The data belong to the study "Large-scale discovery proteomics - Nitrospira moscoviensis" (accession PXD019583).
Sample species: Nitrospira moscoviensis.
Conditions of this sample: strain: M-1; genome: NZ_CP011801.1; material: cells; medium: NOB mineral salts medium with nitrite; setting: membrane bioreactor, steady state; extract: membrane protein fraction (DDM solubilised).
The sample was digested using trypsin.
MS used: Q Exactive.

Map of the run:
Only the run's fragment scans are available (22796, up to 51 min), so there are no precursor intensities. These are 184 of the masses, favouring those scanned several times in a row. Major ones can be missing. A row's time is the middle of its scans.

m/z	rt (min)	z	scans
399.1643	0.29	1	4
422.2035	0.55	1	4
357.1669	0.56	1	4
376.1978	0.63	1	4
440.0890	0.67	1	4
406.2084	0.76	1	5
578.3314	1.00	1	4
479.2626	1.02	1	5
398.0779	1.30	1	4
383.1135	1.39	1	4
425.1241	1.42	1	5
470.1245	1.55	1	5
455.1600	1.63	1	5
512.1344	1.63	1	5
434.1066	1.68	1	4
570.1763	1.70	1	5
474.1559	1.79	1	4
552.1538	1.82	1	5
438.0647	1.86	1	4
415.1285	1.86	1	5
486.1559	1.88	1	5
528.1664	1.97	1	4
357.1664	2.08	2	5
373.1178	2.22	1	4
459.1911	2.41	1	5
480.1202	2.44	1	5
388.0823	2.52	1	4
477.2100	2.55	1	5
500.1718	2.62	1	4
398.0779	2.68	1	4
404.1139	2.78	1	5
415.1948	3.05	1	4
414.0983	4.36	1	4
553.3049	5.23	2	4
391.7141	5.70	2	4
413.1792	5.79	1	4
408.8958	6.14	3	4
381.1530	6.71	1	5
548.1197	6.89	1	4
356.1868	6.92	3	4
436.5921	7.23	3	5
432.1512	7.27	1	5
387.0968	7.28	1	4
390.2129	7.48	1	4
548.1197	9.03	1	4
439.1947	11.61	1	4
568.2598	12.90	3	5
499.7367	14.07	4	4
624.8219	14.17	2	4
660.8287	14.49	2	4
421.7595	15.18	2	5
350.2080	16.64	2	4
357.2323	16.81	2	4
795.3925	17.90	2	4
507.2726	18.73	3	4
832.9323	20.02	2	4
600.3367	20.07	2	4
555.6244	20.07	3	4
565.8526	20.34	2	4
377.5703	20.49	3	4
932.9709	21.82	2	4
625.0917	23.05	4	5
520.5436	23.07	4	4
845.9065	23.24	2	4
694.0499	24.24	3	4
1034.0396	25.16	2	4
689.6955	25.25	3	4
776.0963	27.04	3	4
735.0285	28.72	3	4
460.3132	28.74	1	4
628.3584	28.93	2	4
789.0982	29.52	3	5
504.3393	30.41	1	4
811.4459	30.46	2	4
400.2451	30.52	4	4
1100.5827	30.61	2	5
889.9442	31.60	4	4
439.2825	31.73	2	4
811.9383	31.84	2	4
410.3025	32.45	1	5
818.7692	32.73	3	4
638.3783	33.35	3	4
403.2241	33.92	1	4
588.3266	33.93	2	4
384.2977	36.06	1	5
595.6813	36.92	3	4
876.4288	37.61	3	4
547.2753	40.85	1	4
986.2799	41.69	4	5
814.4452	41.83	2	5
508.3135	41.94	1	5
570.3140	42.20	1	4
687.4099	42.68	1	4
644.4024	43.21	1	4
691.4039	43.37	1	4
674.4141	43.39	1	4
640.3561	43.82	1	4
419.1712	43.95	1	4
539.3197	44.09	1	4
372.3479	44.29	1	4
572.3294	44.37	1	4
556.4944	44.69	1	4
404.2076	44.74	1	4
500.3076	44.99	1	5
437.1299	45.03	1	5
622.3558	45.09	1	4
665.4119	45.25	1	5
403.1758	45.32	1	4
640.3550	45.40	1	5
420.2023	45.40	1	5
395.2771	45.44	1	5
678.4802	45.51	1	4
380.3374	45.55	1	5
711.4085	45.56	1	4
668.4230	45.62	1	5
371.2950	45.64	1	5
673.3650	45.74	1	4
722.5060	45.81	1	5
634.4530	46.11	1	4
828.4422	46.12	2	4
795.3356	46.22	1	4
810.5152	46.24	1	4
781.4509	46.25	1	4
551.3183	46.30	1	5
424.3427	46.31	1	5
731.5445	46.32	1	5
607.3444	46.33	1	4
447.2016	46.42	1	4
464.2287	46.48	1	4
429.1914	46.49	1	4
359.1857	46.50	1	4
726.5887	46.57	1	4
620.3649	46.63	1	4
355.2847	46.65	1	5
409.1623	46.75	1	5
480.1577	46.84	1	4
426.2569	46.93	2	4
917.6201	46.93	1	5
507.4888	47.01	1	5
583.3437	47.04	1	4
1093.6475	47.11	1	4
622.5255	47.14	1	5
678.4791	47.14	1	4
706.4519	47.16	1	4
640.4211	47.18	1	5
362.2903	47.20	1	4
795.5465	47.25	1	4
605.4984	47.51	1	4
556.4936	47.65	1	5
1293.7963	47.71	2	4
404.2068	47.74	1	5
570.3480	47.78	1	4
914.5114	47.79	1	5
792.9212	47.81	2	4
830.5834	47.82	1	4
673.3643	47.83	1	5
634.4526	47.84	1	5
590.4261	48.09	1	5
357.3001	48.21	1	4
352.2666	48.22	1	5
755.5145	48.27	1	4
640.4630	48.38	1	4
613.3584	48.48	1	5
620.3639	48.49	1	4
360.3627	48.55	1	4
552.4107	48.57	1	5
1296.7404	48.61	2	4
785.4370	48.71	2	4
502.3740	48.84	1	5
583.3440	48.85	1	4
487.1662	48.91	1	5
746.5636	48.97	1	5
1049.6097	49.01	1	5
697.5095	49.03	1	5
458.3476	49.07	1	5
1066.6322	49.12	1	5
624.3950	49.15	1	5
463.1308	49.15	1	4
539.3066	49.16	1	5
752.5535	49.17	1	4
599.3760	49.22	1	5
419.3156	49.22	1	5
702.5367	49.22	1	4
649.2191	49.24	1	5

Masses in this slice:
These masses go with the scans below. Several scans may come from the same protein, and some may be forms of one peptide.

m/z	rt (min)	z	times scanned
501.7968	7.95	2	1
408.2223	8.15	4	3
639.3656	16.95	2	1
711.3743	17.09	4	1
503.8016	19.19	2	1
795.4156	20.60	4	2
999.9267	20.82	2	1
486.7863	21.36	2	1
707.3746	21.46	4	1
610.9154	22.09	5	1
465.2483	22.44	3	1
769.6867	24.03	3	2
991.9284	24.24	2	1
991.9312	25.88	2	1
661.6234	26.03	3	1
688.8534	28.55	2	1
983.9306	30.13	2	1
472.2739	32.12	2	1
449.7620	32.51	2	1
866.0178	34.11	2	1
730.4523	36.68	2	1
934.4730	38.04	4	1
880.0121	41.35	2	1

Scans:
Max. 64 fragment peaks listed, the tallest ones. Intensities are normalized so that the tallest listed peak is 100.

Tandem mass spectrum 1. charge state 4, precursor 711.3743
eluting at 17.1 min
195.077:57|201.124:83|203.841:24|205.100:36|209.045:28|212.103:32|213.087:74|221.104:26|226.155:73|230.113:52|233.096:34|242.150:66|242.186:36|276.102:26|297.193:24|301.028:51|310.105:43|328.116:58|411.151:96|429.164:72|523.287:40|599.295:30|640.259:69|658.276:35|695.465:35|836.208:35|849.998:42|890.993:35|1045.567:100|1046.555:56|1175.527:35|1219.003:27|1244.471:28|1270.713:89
Annotation: {"1045.567": "y9", "523.287": "y9^2", "1270.713": "y11", "328.116": "b3", "429.164": "b4", "658.276": "b6", "310.105": "b3-H2O", "411.151": "b4-H2O", "640.259": "b6-H2O", "297.193": "internal-KPA"}
Suggested sequence: [-17.0265]-QSETQTVLQM[+15.9949]ADLKPKPATEESKKR - low, 60%; or another sequence or form - low, 40%

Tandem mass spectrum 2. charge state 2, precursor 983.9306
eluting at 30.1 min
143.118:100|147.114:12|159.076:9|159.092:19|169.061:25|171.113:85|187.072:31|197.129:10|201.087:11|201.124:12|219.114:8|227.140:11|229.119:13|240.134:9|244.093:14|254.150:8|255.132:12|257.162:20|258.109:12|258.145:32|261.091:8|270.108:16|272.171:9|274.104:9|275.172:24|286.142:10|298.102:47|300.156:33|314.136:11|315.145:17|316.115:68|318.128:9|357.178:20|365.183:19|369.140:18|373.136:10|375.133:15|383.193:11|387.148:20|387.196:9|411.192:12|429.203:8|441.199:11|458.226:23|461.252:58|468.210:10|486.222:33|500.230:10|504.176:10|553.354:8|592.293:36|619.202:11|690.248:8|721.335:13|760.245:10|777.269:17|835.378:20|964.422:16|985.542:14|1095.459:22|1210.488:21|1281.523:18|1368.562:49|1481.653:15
Annotation: {"147.114": "y1", "275.172": "y2", "461.252": "y3", "592.293": "y4", "721.335": "y5", "835.378": "y6", "964.422": "y7", "1095.459": "y8", "1210.488": "y9", "1281.523": "y10", "1368.562": "y11", "1481.653": "y12", "171.113": "b2", "300.156": "b3", "357.178": "b4", "486.222": "b5", "257.162": "y2-H2O", "258.145": "y2-NH3", "468.210": "b5-H2O", "143.118": "a2", "458.226": "a5", "159.076": "internal-SA", "169.061": "internal-EG-H2O", "187.072": "internal-EG", "201.124": "internal-IS", "229.119": "internal-VE", "244.093": "internal-EN", "261.091": "internal-ME", "274.104": "internal-SAD", "286.142": "internal-VEG", "298.102": "internal-EGE-H2O", "315.145": "internal-WQ", "316.115": "internal-EGE", "318.128": "internal-MW", "373.136": "internal-ENE", "375.133": "internal-MEN", "504.176": "internal-MENE", "159.092": "imm W"}
Suggested sequence: AVEGEISADMENEMWQK - high, 99%

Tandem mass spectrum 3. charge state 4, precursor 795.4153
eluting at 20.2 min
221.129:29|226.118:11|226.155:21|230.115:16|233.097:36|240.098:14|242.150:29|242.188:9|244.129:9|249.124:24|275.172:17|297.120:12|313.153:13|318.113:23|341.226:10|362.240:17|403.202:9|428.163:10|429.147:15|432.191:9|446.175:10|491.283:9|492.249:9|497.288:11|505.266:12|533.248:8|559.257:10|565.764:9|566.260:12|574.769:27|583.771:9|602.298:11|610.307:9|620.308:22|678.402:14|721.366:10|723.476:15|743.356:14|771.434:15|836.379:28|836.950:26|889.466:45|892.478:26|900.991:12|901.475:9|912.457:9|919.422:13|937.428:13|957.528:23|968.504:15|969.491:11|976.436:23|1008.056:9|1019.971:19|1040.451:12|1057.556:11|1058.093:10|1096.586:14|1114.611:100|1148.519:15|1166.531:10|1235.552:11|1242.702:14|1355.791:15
Annotation: {"362.240": "y3", "491.283": "y4", "721.366": "y6", "889.466": "y8", "1114.611": "y10", "1242.702": "y11", "1355.791": "y12", "678.402": "y12^2", "771.434": "y14^2", "836.950": "y15^2", "900.991": "y16^2", "957.528": "y17^2", "249.124": "b2", "492.249": "b4", "620.308": "b5", "836.379": "b7", "937.428": "b8", "533.248": "b9^2", "1166.531": "b10", "583.771": "b10^2", "1096.586": "y10-H2O", "892.478": "y16-NH3^2", "602.298": "b5-H2O", "919.422": "b8-H2O", "1148.519": "b10-H2O", "574.769": "b10-H2O^2", "221.129": "a2", "226.155": "internal-KP", "230.115": "internal-TQ", "242.150": "internal-LQ", "242.188": "internal-LK", "244.129": "internal-DK", "318.113": "internal-MAD"}
Suggested sequence: FTDKQSETQTVLQMADLKPKPATEESKK - high, 99%

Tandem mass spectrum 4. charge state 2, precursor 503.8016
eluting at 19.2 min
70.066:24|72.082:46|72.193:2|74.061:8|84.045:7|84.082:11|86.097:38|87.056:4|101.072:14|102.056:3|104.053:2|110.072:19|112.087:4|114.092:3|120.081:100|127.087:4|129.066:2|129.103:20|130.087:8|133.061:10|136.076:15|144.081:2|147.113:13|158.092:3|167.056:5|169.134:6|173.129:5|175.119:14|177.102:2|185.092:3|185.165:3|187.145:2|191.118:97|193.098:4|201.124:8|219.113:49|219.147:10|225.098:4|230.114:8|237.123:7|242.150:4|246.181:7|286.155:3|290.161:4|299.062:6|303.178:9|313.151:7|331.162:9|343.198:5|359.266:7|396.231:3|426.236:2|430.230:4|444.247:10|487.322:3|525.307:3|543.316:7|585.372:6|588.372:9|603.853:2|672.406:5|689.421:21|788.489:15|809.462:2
Annotation: {"147.113": "y1", "246.181": "y2", "359.266": "y3", "487.322": "y4", "588.372": "y5", "689.421": "y6", "788.489": "y7", "219.113": "b2", "129.103": "y1-H2O", "130.087": "y1-NH3", "191.118": "a2", "173.129": "internal-VT-CO", "201.124": "internal-VT", "230.114": "internal-TQ", "242.150": "internal-QL", "313.151": "internal-TTQ-H2O", "331.162": "internal-TTQ", "343.198": "internal-TQL", "430.230": "internal-VTTQ", "444.247": "internal-TTQL", "72.082": "imm V", "74.061": "imm T", "84.045": "imm Q-NH3", "84.082": "imm K-NH3", "86.097": "imm L/I", "101.072": "imm Q", "120.081": "imm F"}
Suggested sequence: AFVTTQLVK - high, 99%

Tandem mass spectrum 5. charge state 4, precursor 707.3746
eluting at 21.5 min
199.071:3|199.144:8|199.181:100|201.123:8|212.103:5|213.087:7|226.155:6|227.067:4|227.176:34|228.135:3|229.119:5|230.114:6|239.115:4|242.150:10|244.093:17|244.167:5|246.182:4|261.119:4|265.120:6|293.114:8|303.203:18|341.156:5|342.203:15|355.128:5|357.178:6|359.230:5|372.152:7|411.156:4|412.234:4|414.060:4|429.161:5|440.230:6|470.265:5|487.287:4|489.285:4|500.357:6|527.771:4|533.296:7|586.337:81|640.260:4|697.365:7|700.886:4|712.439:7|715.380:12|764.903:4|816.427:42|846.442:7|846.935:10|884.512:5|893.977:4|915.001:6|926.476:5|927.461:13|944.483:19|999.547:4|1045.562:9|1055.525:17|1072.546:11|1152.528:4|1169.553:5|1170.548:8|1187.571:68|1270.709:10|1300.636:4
Annotation: {"1045.562": "y9", "1270.709": "y11", "915.001": "y16^2", "199.071": "b2", "429.161": "b4", "640.260": "b6-H2O"}
Suggested sequence: [-17.0265]-QSETQTVLQMADLKPKPATEESKKR - low, 60%; or another sequence or form - low, 40%

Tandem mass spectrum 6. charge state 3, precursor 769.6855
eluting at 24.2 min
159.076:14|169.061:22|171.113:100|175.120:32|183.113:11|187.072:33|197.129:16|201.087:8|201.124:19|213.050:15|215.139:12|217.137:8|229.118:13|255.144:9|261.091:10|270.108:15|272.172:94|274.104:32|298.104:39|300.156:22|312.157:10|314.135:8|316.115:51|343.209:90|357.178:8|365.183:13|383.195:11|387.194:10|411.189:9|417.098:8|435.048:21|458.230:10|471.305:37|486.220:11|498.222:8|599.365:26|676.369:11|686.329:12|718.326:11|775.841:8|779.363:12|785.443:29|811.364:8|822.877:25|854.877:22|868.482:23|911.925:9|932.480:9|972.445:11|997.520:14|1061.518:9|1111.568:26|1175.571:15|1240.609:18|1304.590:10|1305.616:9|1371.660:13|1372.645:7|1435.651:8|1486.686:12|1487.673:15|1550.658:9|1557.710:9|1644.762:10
Relative to scan 2, this peptide measures about 340.19 Da heavier. Recurring here: that scan's b2, b3, b4 and b5. Moved by the same mass: scan 2's y4 to 932.480 (y7 here), y5 to 1061.518 (y8 here), y6 to 1175.571 (y9 here), y8 to 1435.651 (y11 here).
Annotation: {"175.120": "y1", "272.172": "y2", "343.209": "y3", "471.305": "y4", "599.365": "y5", "785.443": "y6", "932.480": "y7", "1061.518": "y8", "1175.571": "y9", "1435.651": "y11", "718.326": "y11^2", "775.841": "y12^2", "811.364": "y13^2", "854.877": "y14^2", "171.113": "b2", "300.156": "b3", "357.178": "b4", "486.220": "b5", "255.144": "y2-NH3", "868.482": "y7-CH4SO", "458.230": "y7-NH3^2", "997.520": "y8-CH4SO", "1111.568": "y9-CH4SO", "1240.609": "y10-CH4SO", "686.329": "y11-CH4SO^2", "1486.686": "y12-CH4SO", "1557.710": "y13-CH4SO", "779.363": "y13-CH4SO^2", "822.877": "y14-CH4SO^2", "159.076": "internal-SA", "169.061": "internal-EG-H2O", "183.113": "internal-IS-H2O", "187.072": "internal-EG", "201.124": "internal-IS", "229.118": "internal-VE", "261.091": "internal-ME", "274.104": "internal-SAD", "298.104": "internal-EGE-H2O", "316.115": "internal-EGE"}
Suggested sequence: AVEGEISADMENEM[+15.9949]WQKAPR - high, 99%

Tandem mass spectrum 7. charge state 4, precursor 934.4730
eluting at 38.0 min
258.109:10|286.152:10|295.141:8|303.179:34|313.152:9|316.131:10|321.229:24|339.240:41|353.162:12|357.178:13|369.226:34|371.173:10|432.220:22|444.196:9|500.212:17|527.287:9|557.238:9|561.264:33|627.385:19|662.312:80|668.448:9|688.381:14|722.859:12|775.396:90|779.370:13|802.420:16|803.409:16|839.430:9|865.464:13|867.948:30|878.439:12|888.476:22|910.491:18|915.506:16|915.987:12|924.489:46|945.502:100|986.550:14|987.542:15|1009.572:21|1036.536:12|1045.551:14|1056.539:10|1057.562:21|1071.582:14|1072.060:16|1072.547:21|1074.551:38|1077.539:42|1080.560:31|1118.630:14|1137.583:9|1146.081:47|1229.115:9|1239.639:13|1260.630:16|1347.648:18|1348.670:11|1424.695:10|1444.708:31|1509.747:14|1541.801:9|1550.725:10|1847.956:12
Annotation: {"303.179": "y2", "432.220": "y3", "561.264": "y4", "662.312": "y5", "775.396": "y6", "888.476": "y7", "945.502": "y8", "1074.551": "y9", "1260.630": "y10", "1347.648": "y11", "1444.708": "y12", "722.859": "y12^2", "339.240": "b3", "1239.639": "b11", "839.430": "b15^2", "867.948": "b16^2", "1847.956": "b17", "924.489": "b17^2", "1080.560": "b21^2", "1146.081": "b22^2", "286.152": "y2-NH3", "1056.539": "y9-H2O", "779.370": "y13-H2O^2", "321.229": "b3-H2O", "1036.536": "b20-NH3^2", "1229.115": "b24-H2O^2", "258.109": "internal-EQ", "313.152": "internal-PGSA", "316.131": "internal-WE", "353.162": "internal-PSW-H2O", "371.173": "internal-PSW", "500.212": "internal-PSWE", "557.238": "internal-PSWEG"}
Suggested sequence: KPIPGQNDLFETVTHGLPGSAMPSWEGILTEEQR - high, 99%

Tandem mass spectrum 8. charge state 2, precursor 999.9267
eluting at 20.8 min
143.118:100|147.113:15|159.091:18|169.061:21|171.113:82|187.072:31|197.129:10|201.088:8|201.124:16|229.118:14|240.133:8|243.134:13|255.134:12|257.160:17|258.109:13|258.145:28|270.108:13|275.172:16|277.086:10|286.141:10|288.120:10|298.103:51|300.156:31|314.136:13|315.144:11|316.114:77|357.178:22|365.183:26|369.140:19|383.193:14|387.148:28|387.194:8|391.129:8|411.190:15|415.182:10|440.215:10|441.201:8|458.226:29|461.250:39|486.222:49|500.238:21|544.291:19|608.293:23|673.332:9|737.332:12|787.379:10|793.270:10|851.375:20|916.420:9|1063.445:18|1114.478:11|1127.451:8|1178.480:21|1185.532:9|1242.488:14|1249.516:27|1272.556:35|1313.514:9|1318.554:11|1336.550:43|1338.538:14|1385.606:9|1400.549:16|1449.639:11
Compared with scan 2, the neutral mass is about 31.99 Da heavier. Recurring here: that scan's b2, b3, b4, b5, y1, y2 and y3. Moved by the same mass: scan 2's y8 to 1127.451, y9 to 1242.488, y10 to 1313.514, y11 to 1400.549.
Annotation: {"147.113": "y1", "275.172": "y2", "461.250": "y3", "608.293": "y4", "737.332": "y5", "851.375": "y6", "1127.451": "y8", "1242.488": "y9", "1313.514": "y10", "1400.549": "y11", "171.113": "b2", "300.156": "b3", "357.178": "b4", "486.222": "b5", "257.160": "y2-H2O", "258.145": "y2-NH3", "544.291": "y4-CH4SO", "673.332": "y5-CH4SO", "787.379": "y6-CH4SO", "916.420": "y7-CH4SO", "1178.480": "y9-CH4SO", "1249.516": "y10-CH4SO", "1336.550": "y11-CH4SO", "1449.639": "y12-CH4SO", "143.118": "a2", "458.226": "a5", "286.141": "internal-VEG", "298.103": "internal-EGE-H2O", "316.114": "internal-EGE", "391.129": "internal-M[+15.9949]EN", "415.182": "internal-VEGE", "159.091": "imm W"}
Suggested sequence: AVEGEISADM[+15.9949]ENEM[+15.9949]WQK - high, 99%

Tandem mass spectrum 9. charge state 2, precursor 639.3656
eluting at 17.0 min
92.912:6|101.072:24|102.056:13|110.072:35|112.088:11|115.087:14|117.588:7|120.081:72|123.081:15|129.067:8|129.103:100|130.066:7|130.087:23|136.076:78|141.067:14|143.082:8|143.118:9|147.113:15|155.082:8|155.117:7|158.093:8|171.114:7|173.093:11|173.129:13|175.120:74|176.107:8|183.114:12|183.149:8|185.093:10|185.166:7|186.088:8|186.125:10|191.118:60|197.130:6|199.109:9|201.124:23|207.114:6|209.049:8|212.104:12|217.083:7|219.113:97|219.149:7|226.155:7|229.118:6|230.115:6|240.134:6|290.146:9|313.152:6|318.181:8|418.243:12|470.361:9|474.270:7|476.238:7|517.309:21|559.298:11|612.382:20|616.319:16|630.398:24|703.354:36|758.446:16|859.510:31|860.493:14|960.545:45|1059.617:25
Relative to scan 4, this peptide measures about 271.13 Da heavier. Shared peaks include that scan's b2. Shifted by that mass: that scan's y1 to 418.243 (y3 here), y2 to 517.309 (y4 here), y3 to 630.398 (y5 here), y4 to 758.446 (y6 here), y5 to 859.510 (y7 here).
Annotation: {"175.120": "y1", "290.146": "y2", "418.243": "y3", "517.309": "y4", "630.398": "y5", "758.446": "y6", "859.510": "y7", "960.545": "y8", "1059.617": "y9", "219.113": "b2", "318.181": "b3", "860.493": "b8", "158.093": "y1-NH3", "612.382": "y5-H2O", "191.118": "a2", "173.129": "internal-VT-CO", "183.114": "internal-VT-H2O", "201.124": "internal-VT", "212.104": "internal-TQ-H2O", "230.115": "internal-TQ", "101.072": "imm Q", "112.088": "imm R-NH3", "120.081": "imm F"}
Suggested sequence: AFVTTQLVKDR - high, 99%

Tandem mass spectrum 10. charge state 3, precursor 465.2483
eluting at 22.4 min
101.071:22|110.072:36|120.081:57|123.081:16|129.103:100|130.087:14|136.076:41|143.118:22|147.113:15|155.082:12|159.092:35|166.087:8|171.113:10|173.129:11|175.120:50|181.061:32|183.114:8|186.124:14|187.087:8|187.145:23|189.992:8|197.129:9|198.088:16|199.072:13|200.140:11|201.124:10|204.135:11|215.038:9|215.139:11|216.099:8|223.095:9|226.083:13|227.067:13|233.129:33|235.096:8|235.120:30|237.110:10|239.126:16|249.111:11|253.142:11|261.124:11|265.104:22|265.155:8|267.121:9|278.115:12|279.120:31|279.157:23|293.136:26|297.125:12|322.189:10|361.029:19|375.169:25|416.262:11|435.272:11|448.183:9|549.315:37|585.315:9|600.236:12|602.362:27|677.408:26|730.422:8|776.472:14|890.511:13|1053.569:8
Annotation: {"175.120": "y1", "322.189": "y2", "435.272": "y3", "549.315": "y4", "677.408": "y5", "776.472": "y6", "890.511": "y7", "1053.569": "y8", "226.083": "b2-H2O", "227.067": "b2-NH3", "600.236": "b5-H2O", "101.071": "a1", "216.099": "a2", "375.169": "internal-PYN", "120.081": "imm F", "136.076": "imm Y"}
Suggested sequence: QDPYNVKNIFR - high, 99%

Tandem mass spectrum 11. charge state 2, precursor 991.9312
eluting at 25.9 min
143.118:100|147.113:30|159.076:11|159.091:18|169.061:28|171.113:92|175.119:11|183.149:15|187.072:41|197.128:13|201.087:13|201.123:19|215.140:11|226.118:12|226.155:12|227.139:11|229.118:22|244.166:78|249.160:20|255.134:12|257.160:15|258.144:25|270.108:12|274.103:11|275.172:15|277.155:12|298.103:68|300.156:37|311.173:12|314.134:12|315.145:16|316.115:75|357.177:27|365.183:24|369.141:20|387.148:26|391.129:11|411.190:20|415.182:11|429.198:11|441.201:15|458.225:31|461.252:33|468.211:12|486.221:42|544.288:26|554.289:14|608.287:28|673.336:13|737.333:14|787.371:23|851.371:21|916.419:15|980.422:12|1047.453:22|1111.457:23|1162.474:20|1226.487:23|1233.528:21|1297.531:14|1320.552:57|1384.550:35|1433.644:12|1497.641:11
Compared with scan 8, the neutral mass is about 15.99 Da lighter. The peaks in common include that scan's b4, b5, y1, y2, y3, y4, y5 and y6. Shifted by that mass: scan 8's y8 to 1111.457, y9 to 1226.487, y10 to 1297.531, y11 to 1384.550.
Annotation: {"147.113": "y1", "275.172": "y2", "461.252": "y3", "608.287": "y4", "737.333": "y5", "851.371": "y6", "980.422": "y7", "1111.457": "y8", "1226.487": "y9", "1297.531": "y10", "1384.550": "y11", "1497.641": "y12", "171.113": "b2", "300.156": "b3", "357.177": "b4", "486.221": "b5", "257.160": "y2-H2O", "258.144": "y2-NH3", "544.288": "y4-CH4SO", "673.336": "y5-CH4SO", "787.371": "y6-CH4SO", "916.419": "y7-CH4SO", "1047.453": "y8-CH4SO", "1233.528": "y10-CH4SO", "1320.552": "y11-CH4SO", "1433.644": "y12-CH4SO", "468.211": "b5-H2O", "143.118": "a2", "458.225": "a5", "274.103": "internal-SAD", "298.103": "internal-EGE-H2O", "316.115": "internal-EGE", "391.129": "internal-NEM[+15.9949]", "415.182": "internal-VEGE", "429.198": "internal-EGEI", "159.091": "imm W"}
Suggested sequence: AVEGEISADMENEM[+15.9949]WQK - high, 99%

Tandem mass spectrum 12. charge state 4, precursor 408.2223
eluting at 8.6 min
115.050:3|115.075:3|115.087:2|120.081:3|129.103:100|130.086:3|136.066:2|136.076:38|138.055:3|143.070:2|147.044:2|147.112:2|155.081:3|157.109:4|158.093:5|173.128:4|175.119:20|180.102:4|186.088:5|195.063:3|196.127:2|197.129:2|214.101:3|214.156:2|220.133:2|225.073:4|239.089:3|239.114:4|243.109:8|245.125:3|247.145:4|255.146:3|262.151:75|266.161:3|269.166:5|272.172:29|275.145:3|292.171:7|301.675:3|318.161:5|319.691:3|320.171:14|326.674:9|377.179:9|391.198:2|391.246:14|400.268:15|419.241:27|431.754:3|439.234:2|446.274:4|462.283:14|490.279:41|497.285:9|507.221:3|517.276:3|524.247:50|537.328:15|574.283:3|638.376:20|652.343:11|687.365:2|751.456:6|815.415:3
Annotation: {"175.119": "y1", "272.172": "y2", "400.268": "y3", "537.328": "y4", "269.166": "y4^2", "638.376": "y5", "319.691": "y5^2", "751.456": "y6", "497.285": "y9^2", "320.171": "b2", "419.241": "b3", "490.279": "b4", "157.109": "y1-H2O", "158.093": "y1-NH3", "255.146": "y2-NH3", "431.754": "y7-NH3^2", "815.415": "b8-CH4SO", "391.246": "a3", "462.283": "a4", "243.109": "internal-GGQ", "136.076": "imm Y"}
Suggested sequence: RYVAM[+15.9949]GGQITHKPR - high, 99%

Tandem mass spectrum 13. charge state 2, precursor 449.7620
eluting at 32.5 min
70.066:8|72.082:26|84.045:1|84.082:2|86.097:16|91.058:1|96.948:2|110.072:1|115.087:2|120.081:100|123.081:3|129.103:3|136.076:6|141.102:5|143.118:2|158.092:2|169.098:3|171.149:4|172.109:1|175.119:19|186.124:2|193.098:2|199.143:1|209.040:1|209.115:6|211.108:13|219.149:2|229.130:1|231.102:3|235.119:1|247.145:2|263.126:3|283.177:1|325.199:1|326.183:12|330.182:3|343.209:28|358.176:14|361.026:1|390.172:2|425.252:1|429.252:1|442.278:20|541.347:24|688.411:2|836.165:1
Annotation: {"175.119": "y1", "343.209": "y3", "442.278": "y4", "541.347": "y5", "688.411": "y6", "211.108": "b2", "358.176": "b3", "158.092": "y1-NH3", "229.130": "y2-NH3", "325.199": "y3-H2O", "326.183": "y3-NH3", "425.252": "y4-NH3", "193.098": "b2-H2O", "330.182": "a3", "141.102": "internal-PA-CO", "169.098": "internal-PA", "171.149": "internal-VV-CO", "199.143": "internal-VV", "219.149": "internal-FV-CO", "247.145": "internal-FV", "70.066": "imm P", "72.082": "imm V", "86.097": "imm L/I", "120.081": "imm F"}
Suggested sequence: IN[-17.0265]FVVPAR - medium, 75%; or another sequence or form - very low, 25%

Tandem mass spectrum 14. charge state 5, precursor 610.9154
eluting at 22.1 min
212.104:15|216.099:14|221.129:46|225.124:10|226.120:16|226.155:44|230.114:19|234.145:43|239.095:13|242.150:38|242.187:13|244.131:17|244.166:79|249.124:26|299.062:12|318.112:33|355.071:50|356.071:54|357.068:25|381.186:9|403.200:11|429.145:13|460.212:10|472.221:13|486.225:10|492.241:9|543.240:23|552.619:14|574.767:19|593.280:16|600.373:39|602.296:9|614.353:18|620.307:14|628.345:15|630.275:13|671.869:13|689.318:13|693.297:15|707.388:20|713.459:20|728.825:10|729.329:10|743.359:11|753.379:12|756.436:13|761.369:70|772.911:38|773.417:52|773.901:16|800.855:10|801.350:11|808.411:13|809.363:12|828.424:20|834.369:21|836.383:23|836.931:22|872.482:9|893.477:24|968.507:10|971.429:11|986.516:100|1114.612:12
Compared with scan 3, the neutral mass is about 128.09 Da lighter. The peaks in common include that scan's b2, b4, b5 and b7. Moved by the same mass: scan 3's y3 to 234.145 (y2 here), y6 to 593.280 (y5 here), y8 to 761.369 (y7 here), y10 to 986.516 (y9 here), y11 to 1114.612 (y10 here).
Annotation: {"234.145": "y2", "593.280": "y5", "761.369": "y7", "381.186": "y7^2", "986.516": "y9", "1114.612": "y10", "614.353": "y11^2", "671.869": "y12^2", "707.388": "y13^2", "772.911": "y14^2", "836.931": "y15^2", "893.477": "y16^2", "968.507": "y26^3", "249.124": "b2", "492.241": "b4", "620.307": "b5", "836.383": "b7", "743.359": "y7-H2O", "828.424": "y15-NH3^2", "602.296": "b5-H2O", "689.318": "b6-H2O", "460.212": "b8-H2O^2", "574.767": "b10-H2O^2", "221.129": "a2", "212.104": "internal-TQ-H2O", "216.099": "internal-QS", "226.155": "internal-KP", "230.114": "internal-TQ", "242.150": "internal-LQ", "242.187": "internal-LK", "244.131": "internal-DK", "318.112": "internal-MAD", "773.417": "y14^2+i"}
Suggested sequence: FTDKQSETQTVLQMADLKPKPATEESK - high, 99%

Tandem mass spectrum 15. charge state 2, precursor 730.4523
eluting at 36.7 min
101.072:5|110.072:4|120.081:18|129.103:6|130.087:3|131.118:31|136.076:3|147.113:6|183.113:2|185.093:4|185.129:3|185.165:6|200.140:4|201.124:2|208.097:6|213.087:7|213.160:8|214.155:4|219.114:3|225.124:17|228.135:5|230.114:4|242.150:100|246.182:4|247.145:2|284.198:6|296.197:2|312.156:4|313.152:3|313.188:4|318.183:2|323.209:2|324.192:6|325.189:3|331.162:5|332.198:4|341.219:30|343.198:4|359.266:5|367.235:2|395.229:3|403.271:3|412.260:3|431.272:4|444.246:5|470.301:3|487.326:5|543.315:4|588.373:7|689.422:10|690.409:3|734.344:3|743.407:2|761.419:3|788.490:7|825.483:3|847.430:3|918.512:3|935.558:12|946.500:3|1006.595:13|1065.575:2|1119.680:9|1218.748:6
Relative to scan 4, this peptide measures about 453.30 Da heavier. The peaks in common include that scan's y1, y2, y3, y4, y5, y6 and y7.
Annotation: {"147.113": "y1", "246.182": "y2", "359.266": "y3", "487.326": "y4", "588.373": "y5", "689.422": "y6", "788.490": "y7", "935.558": "y8", "1006.595": "y9", "1119.680": "y10", "1218.748": "y11", "242.150": "b2", "341.219": "b3", "129.103": "y1-H2O", "130.087": "y1-NH3", "470.301": "y4-NH3", "225.124": "b2-NH3", "323.209": "b3-H2O", "324.192": "b3-NH3", "214.155": "a2", "183.113": "internal-VT-H2O", "185.129": "internal-LA", "185.165": "internal-VL-CO", "200.140": "internal-QV-CO", "201.124": "internal-VT", "213.160": "internal-VL", "219.114": "internal-AF", "228.135": "internal-QV", "230.114": "internal-TQ", "247.145": "internal-FV", "284.198": "internal-VLA", "313.152": "internal-TTQ-H2O", "318.183": "internal-AFV", "325.189": "internal-TQL-H2O", "331.162": "internal-TTQ", "332.198": "internal-LAF", "343.198": "internal-TQL", "444.246": "internal-TTQL", "101.072": "imm Q", "120.081": "imm F"}
Suggested sequence: LQVLAFVTTQLVK - high, 99%

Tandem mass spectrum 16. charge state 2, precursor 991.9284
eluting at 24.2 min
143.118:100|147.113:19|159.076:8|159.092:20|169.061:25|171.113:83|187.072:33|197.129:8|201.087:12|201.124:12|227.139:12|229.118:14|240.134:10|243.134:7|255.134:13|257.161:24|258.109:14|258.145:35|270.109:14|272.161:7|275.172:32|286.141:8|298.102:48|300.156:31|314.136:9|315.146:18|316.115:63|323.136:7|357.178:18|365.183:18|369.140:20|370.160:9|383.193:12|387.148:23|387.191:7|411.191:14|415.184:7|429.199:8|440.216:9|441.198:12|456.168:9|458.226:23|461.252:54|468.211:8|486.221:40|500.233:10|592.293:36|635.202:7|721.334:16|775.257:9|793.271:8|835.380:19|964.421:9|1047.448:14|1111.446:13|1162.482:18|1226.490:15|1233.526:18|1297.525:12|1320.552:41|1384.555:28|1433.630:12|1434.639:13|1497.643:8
The same precursor as scan 11, but 2 min earlier. A modification may sit on another residue here, which would move the fragments between the two sites. Recurring here: scan 11's b5, y1, y2, y3, y9, y10, y11 and y12.
Annotation: {"147.113": "y1", "275.172": "y2", "461.252": "y3", "592.293": "y4", "721.334": "y5", "835.380": "y6", "964.421": "y7", "1226.490": "y9", "1297.525": "y10", "1384.555": "y11", "1497.643": "y12", "171.113": "b2", "300.156": "b3", "357.178": "b4", "486.221": "b5", "257.161": "y2-H2O", "258.145": "y2-NH3", "1162.482": "y9-CH4SO", "1233.526": "y10-CH4SO", "1320.552": "y11-CH4SO", "468.211": "b5-H2O", "143.118": "a2", "272.161": "a3", "458.226": "a5", "159.076": "internal-SA", "169.061": "internal-EG-H2O", "187.072": "internal-EG", "201.124": "internal-IS", "229.118": "internal-VE", "243.134": "internal-EI", "286.141": "internal-VEG", "298.102": "internal-EGE-H2O", "315.146": "internal-WQ", "316.115": "internal-EGE", "387.191": "internal-GEIS", "415.184": "internal-VEGE", "429.199": "internal-EGEI", "159.092": "imm W"}
Suggested sequence: AVEGEISADM[+15.9949]ENEMWQK - high, 99%

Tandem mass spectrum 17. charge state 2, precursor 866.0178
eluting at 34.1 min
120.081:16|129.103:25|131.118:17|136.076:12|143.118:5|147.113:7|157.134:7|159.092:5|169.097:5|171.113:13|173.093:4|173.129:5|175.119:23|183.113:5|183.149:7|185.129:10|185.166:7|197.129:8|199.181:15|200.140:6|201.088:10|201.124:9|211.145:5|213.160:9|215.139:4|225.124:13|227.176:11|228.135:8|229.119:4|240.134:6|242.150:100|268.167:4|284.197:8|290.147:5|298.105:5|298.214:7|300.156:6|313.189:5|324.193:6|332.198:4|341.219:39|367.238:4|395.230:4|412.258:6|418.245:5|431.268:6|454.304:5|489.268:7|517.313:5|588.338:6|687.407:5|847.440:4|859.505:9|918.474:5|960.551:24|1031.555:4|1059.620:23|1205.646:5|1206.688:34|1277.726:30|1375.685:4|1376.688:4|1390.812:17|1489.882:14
Against scan 15, the neutral mass is about 271.13 Da heavier. Recurring here: that scan's b2 and b3. Shifted by that mass: scan 15's y1 to 418.245 (y3 here), y2 to 517.313 (y4 here), y5 to 859.505 (y7 here), y6 to 960.551 (y8 here), y7 to 1059.620 (y9 here).
Annotation: {"175.119": "y1", "290.147": "y2", "418.245": "y3", "517.313": "y4", "859.505": "y7", "960.551": "y8", "1059.620": "y9", "1206.688": "y10", "1277.726": "y11", "1390.812": "y12", "1489.882": "y13", "242.150": "b2", "341.219": "b3", "454.304": "b4", "225.124": "b2-NH3", "324.193": "b3-NH3", "157.134": "internal-LA-CO", "173.129": "internal-VT-CO", "183.113": "internal-VT-H2O", "185.129": "internal-LA", "185.166": "internal-VL-CO", "200.140": "internal-QV-CO", "201.124": "internal-VT", "213.160": "internal-VL", "228.135": "internal-QV", "284.197": "internal-VLA", "332.198": "internal-LAF", "412.258": "internal-QVLA", "431.268": "internal-VLAF", "120.081": "imm F"}
Suggested sequence: LQVLAFVTTQLVKDR - high, 99%
Probable second peptide in the scan: LIAEVSGFNIVVGEGVK [z=2] - y1 147.113, b2 227.176, b3 298.214, y5 489.268, y6 588.338, y7 687.407

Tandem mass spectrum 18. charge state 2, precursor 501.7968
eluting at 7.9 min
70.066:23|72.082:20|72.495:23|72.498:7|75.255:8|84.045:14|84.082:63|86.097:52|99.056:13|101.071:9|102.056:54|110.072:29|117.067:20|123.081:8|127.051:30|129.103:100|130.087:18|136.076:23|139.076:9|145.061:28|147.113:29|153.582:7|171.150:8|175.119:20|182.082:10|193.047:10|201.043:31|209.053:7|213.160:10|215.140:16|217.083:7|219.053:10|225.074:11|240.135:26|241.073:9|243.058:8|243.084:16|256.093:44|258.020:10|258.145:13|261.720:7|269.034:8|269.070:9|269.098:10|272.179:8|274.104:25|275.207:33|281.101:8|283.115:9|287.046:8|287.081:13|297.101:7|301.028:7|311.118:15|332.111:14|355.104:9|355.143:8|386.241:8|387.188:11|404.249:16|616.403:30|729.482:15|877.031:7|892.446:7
Annotation: {"147.113": "y1", "275.207": "y2", "404.249": "y3", "616.403": "y5", "729.482": "y6", "145.061": "b2", "274.104": "b3", "387.188": "b4", "129.103": "y1-H2O", "130.087": "y1-NH3", "386.241": "y3-H2O", "127.051": "b2-H2O", "256.093": "b3-H2O", "117.067": "a2", "72.082": "imm V", "84.045": "imm E-H2O", "84.082": "imm K-NH3", "86.097": "imm L/I", "102.056": "imm E"}
Suggested sequence: GSELIVEKK - high, 99%

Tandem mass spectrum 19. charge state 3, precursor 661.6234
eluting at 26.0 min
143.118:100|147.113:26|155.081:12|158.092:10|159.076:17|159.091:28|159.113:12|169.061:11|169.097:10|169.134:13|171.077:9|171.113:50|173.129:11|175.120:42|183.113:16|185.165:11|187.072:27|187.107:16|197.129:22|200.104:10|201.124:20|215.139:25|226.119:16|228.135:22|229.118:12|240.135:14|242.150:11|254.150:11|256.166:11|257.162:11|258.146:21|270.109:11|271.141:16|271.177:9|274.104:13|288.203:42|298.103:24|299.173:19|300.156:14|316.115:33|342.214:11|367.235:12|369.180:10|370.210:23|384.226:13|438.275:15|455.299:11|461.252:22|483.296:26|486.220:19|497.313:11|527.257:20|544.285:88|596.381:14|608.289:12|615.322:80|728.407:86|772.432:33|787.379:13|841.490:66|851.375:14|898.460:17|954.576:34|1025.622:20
Same neutral mass as scan 11, in a different charge state and at about the same time. Shared peaks include scan 11's b2, b3, b5, y1, y3, y4 and y6.
Annotation: {"147.113": "y1", "461.252": "y3", "608.289": "y4", "851.375": "y6", "171.113": "b2", "300.156": "b3", "486.220": "b5", "257.162": "y2-H2O", "258.146": "y2-NH3", "787.379": "y6-CH4SO", "143.118": "a2", "274.104": "internal-SAD", "298.103": "internal-EGE-H2O", "316.115": "internal-EGE", "159.091": "imm W"}
Suggested sequence: AVEGEISADMENEM[+15.9949]WQK - fairly high, 90%

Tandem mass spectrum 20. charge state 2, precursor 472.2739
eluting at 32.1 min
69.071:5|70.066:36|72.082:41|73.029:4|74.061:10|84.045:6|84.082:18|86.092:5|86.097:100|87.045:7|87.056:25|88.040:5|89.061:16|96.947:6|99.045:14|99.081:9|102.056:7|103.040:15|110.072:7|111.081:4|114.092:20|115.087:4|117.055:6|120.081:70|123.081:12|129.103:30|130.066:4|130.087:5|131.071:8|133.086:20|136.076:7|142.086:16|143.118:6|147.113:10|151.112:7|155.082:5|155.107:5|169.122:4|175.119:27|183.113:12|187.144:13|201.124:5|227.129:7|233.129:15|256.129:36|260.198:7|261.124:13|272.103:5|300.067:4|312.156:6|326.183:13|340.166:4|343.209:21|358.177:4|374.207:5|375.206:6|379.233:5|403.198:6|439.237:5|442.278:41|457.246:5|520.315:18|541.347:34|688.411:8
Annotation: {"175.119": "y1", "343.209": "y3", "442.278": "y4", "541.347": "y5", "688.411": "y6", "142.086": "b1", "256.129": "b2", "403.198": "b3", "326.183": "y3-NH3", "114.092": "a1", "375.206": "a3", "70.066": "imm P", "72.082": "imm V", "86.097": "imm L/I", "87.056": "imm N", "120.081": "imm F"}
Suggested sequence: [+27.9949]-INFVVPAR - fairly high, 90%

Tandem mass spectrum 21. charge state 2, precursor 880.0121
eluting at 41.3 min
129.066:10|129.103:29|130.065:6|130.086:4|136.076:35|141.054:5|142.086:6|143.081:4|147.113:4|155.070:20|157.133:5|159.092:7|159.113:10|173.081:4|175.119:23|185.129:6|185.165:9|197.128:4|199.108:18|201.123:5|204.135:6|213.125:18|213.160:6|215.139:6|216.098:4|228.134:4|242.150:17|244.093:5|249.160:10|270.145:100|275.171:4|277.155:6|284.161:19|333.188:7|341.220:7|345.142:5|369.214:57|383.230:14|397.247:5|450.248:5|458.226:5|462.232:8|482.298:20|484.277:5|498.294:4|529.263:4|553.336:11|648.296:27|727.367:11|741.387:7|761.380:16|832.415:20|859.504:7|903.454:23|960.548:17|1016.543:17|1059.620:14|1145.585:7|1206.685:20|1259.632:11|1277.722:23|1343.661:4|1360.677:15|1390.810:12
Compared with scan 17, the neutral mass is about 27.99 Da heavier. Recurring here: that scan's y1, y7, y8, y9, y10, y11 and y12. Moved by the same mass: scan 17's b2 to 270.145, b3 to 369.214, b4 to 482.298.
Annotation: {"175.119": "y1", "859.504": "y7", "960.548": "y8", "1059.620": "y9", "1206.685": "y10", "1277.722": "y11", "1390.810": "y12", "142.086": "b1", "270.145": "b2", "369.214": "b3", "482.298": "b4", "553.336": "b5", "242.150": "a2", "341.220": "a3", "157.133": "internal-LA-CO", "185.129": "internal-LA", "185.165": "internal-VL-CO", "201.123": "internal-VT", "213.160": "internal-VL", "228.134": "internal-QV"}
Suggested sequence: [+27.9949]-LQVLAFVTTQLVKDR - fairly high, 90%

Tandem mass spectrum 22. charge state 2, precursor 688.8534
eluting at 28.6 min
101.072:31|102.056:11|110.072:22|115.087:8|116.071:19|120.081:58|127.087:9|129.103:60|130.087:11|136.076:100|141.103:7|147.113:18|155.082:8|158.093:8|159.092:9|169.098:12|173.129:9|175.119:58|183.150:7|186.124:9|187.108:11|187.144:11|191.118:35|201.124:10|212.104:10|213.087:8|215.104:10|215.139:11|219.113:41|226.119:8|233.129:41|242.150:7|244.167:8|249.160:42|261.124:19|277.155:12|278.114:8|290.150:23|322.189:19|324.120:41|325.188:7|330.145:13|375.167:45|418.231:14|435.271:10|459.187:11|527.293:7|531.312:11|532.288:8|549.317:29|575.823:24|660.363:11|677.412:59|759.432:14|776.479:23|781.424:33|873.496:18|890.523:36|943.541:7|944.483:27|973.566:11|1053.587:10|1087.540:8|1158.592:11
Compared with scan 10, this peptide measures about 17.03 Da lighter. The peaks in common include that scan's y1, y2, y3, y4, y5, y6, y7 and y8.
Annotation: {"175.119": "y1", "322.189": "y2", "435.271": "y3", "549.317": "y4", "677.412": "y5", "776.479": "y6", "890.523": "y7", "1053.587": "y8", "527.293": "y8^2", "575.823": "y9^2", "324.120": "b3", "158.093": "y1-NH3", "532.288": "y4-NH3", "873.496": "y7-NH3", "375.167": "internal-PYN", "101.072": "imm Q", "120.081": "imm F", "136.076": "imm Y"}
Suggested sequence: [-17.0265]-QDPYNVKNIFR - high, 99%

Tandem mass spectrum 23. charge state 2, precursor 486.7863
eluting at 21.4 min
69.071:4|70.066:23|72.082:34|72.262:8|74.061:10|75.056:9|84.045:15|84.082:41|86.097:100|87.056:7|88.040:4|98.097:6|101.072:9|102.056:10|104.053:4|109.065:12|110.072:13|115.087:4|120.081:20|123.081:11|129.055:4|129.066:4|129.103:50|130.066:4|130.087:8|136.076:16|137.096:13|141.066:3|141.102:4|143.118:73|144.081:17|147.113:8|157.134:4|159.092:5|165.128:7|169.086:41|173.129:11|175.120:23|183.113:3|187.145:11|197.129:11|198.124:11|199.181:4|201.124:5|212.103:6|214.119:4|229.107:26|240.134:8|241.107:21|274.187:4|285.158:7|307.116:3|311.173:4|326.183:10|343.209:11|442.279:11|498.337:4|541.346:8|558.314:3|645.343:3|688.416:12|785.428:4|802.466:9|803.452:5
Relative to scan 20, this peptide measures about 29.02 Da heavier. The peaks in common include scan 20's y1, y3, y4, y5 and y6. Moved by the same mass: that scan's b2 to 285.158.
Annotation: {"175.120": "y1", "343.209": "y3", "442.279": "y4", "541.346": "y5", "688.416": "y6", "802.466": "y7", "285.158": "b2", "326.183": "y3-NH3", "785.428": "y7-NH3", "143.118": "a1", "197.129": "internal-VP", "70.066": "imm P", "72.082": "imm V", "86.097": "imm L/I", "87.056": "imm N", "120.081": "imm F"}
Suggested sequence: [+57.0215]-INFVVPAR - medium, 75%; or another sequence or form - very low, 25%

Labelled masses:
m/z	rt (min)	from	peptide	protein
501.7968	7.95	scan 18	GSELIVEKK	Putative Nitrite oxidoreductase, cytochrome c containing membrane subunit (A0A0K2GHE3)
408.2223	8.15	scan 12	RYVAM[+15.9949]GGQITHKPR	Putative Nitrite oxidoreductase, cytochrome c containing membrane subunit (A0A0K2GHE3)
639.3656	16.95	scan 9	AFVTTQLVKDR	Putative Nitrite oxidoreductase, cytochrome c containing membrane subunit (A0A0K2GHE3)
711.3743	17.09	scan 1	[-17.0265]-QSETQTVLQM[+15.9949]ADLKPKPATEESKKR (uncertain)	Putative Nitrite oxidoreductase, cytochrome c containing membrane subunit (A0A0K2GHE3), if the peptide is right
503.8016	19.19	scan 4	AFVTTQLVK	Putative Nitrite oxidoreductase, cytochrome c containing membrane subunit (A0A0K2GHE3)
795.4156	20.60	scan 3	FTDKQSETQTVLQMADLKPKPATEESKK	Putative Nitrite oxidoreductase, cytochrome c containing membrane subunit (A0A0K2GHE3)
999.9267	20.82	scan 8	AVEGEISADM[+15.9949]ENEM[+15.9949]WQK	Putative Nitrite oxidoreductase, cytochrome c containing membrane subunit (A0A0K2GHE3)
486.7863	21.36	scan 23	[+57.0215]-INFVVPAR (uncertain)	Putative Nitrite oxidoreductase, cytochrome c containing membrane subunit (A0A0K2GHE3), if the peptide is right
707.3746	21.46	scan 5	[-17.0265]-QSETQTVLQMADLKPKPATEESKKR (uncertain)	Putative Nitrite oxidoreductase, cytochrome c containing membrane subunit (A0A0K2GHE3), if the peptide is right
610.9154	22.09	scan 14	FTDKQSETQTVLQMADLKPKPATEESK	Putative Nitrite oxidoreductase, cytochrome c containing membrane subunit (A0A0K2GHE3)
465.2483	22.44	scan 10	QDPYNVKNIFR	Putative Nitrite oxidoreductase, cytochrome c containing membrane subunit (A0A0K2GHE3)
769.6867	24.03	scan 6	AVEGEISADMENEM[+15.9949]WQKAPR	Putative Nitrite oxidoreductase, cytochrome c containing membrane subunit (A0A0K2GHE3)
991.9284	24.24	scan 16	AVEGEISADM[+15.9949]ENEMWQK	Putative Nitrite oxidoreductase, cytochrome c containing membrane subunit (A0A0K2GHE3)
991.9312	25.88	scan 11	AVEGEISADMENEM[+15.9949]WQK	Putative Nitrite oxidoreductase, cytochrome c containing membrane subunit (A0A0K2GHE3)
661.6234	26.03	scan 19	AVEGEISADMENEM[+15.9949]WQK	Putative Nitrite oxidoreductase, cytochrome c containing membrane subunit (A0A0K2GHE3)
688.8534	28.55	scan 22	[-17.0265]-QDPYNVKNIFR	Putative Nitrite oxidoreductase, cytochrome c containing membrane subunit (A0A0K2GHE3)
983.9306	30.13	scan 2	AVEGEISADMENEMWQK	Putative Nitrite oxidoreductase, cytochrome c containing membrane subunit (A0A0K2GHE3)
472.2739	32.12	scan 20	[+27.9949]-INFVVPAR	Putative Nitrite oxidoreductase, cytochrome c containing membrane subunit (A0A0K2GHE3)
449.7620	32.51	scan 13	IN[-17.0265]FVVPAR (uncertain)	Putative Nitrite oxidoreductase, cytochrome c containing membrane subunit (A0A0K2GHE3), if the peptide is right
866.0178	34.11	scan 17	LQVLAFVTTQLVKDR	Putative Nitrite oxidoreductase, cytochrome c containing membrane subunit (A0A0K2GHE3)
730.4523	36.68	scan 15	LQVLAFVTTQLVK	Putative Nitrite oxidoreductase, cytochrome c containing membrane subunit (A0A0K2GHE3)
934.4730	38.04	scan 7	KPIPGQNDLFETVTHGLPGSAMPSWEGILTEEQR	Putative Nitrite oxidoreductase, cytochrome c containing membrane subunit (A0A0K2GHE3)
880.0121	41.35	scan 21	[+27.9949]-LQVLAFVTTQLVKDR	Putative Nitrite oxidoreductase, cytochrome c containing membrane subunit (A0A0K2GHE3)

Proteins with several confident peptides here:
- Scans 2, 3, 4, 6, 7, 8, 9, 10, 11, 12, 14, 15, 16, 17, 18, 19, 20, 21 and 22: 13 peptides of Putative Nitrite oxidoreductase, cytochrome c containing membrane subunit (NITMOv2_3640, A0A0K2GHE3). These scans cover residues 112-160, 162-189, 191-199, 241-251 and 305-346 of its 591 residues. Scans 1, 5, 13 and 23 may belong here too.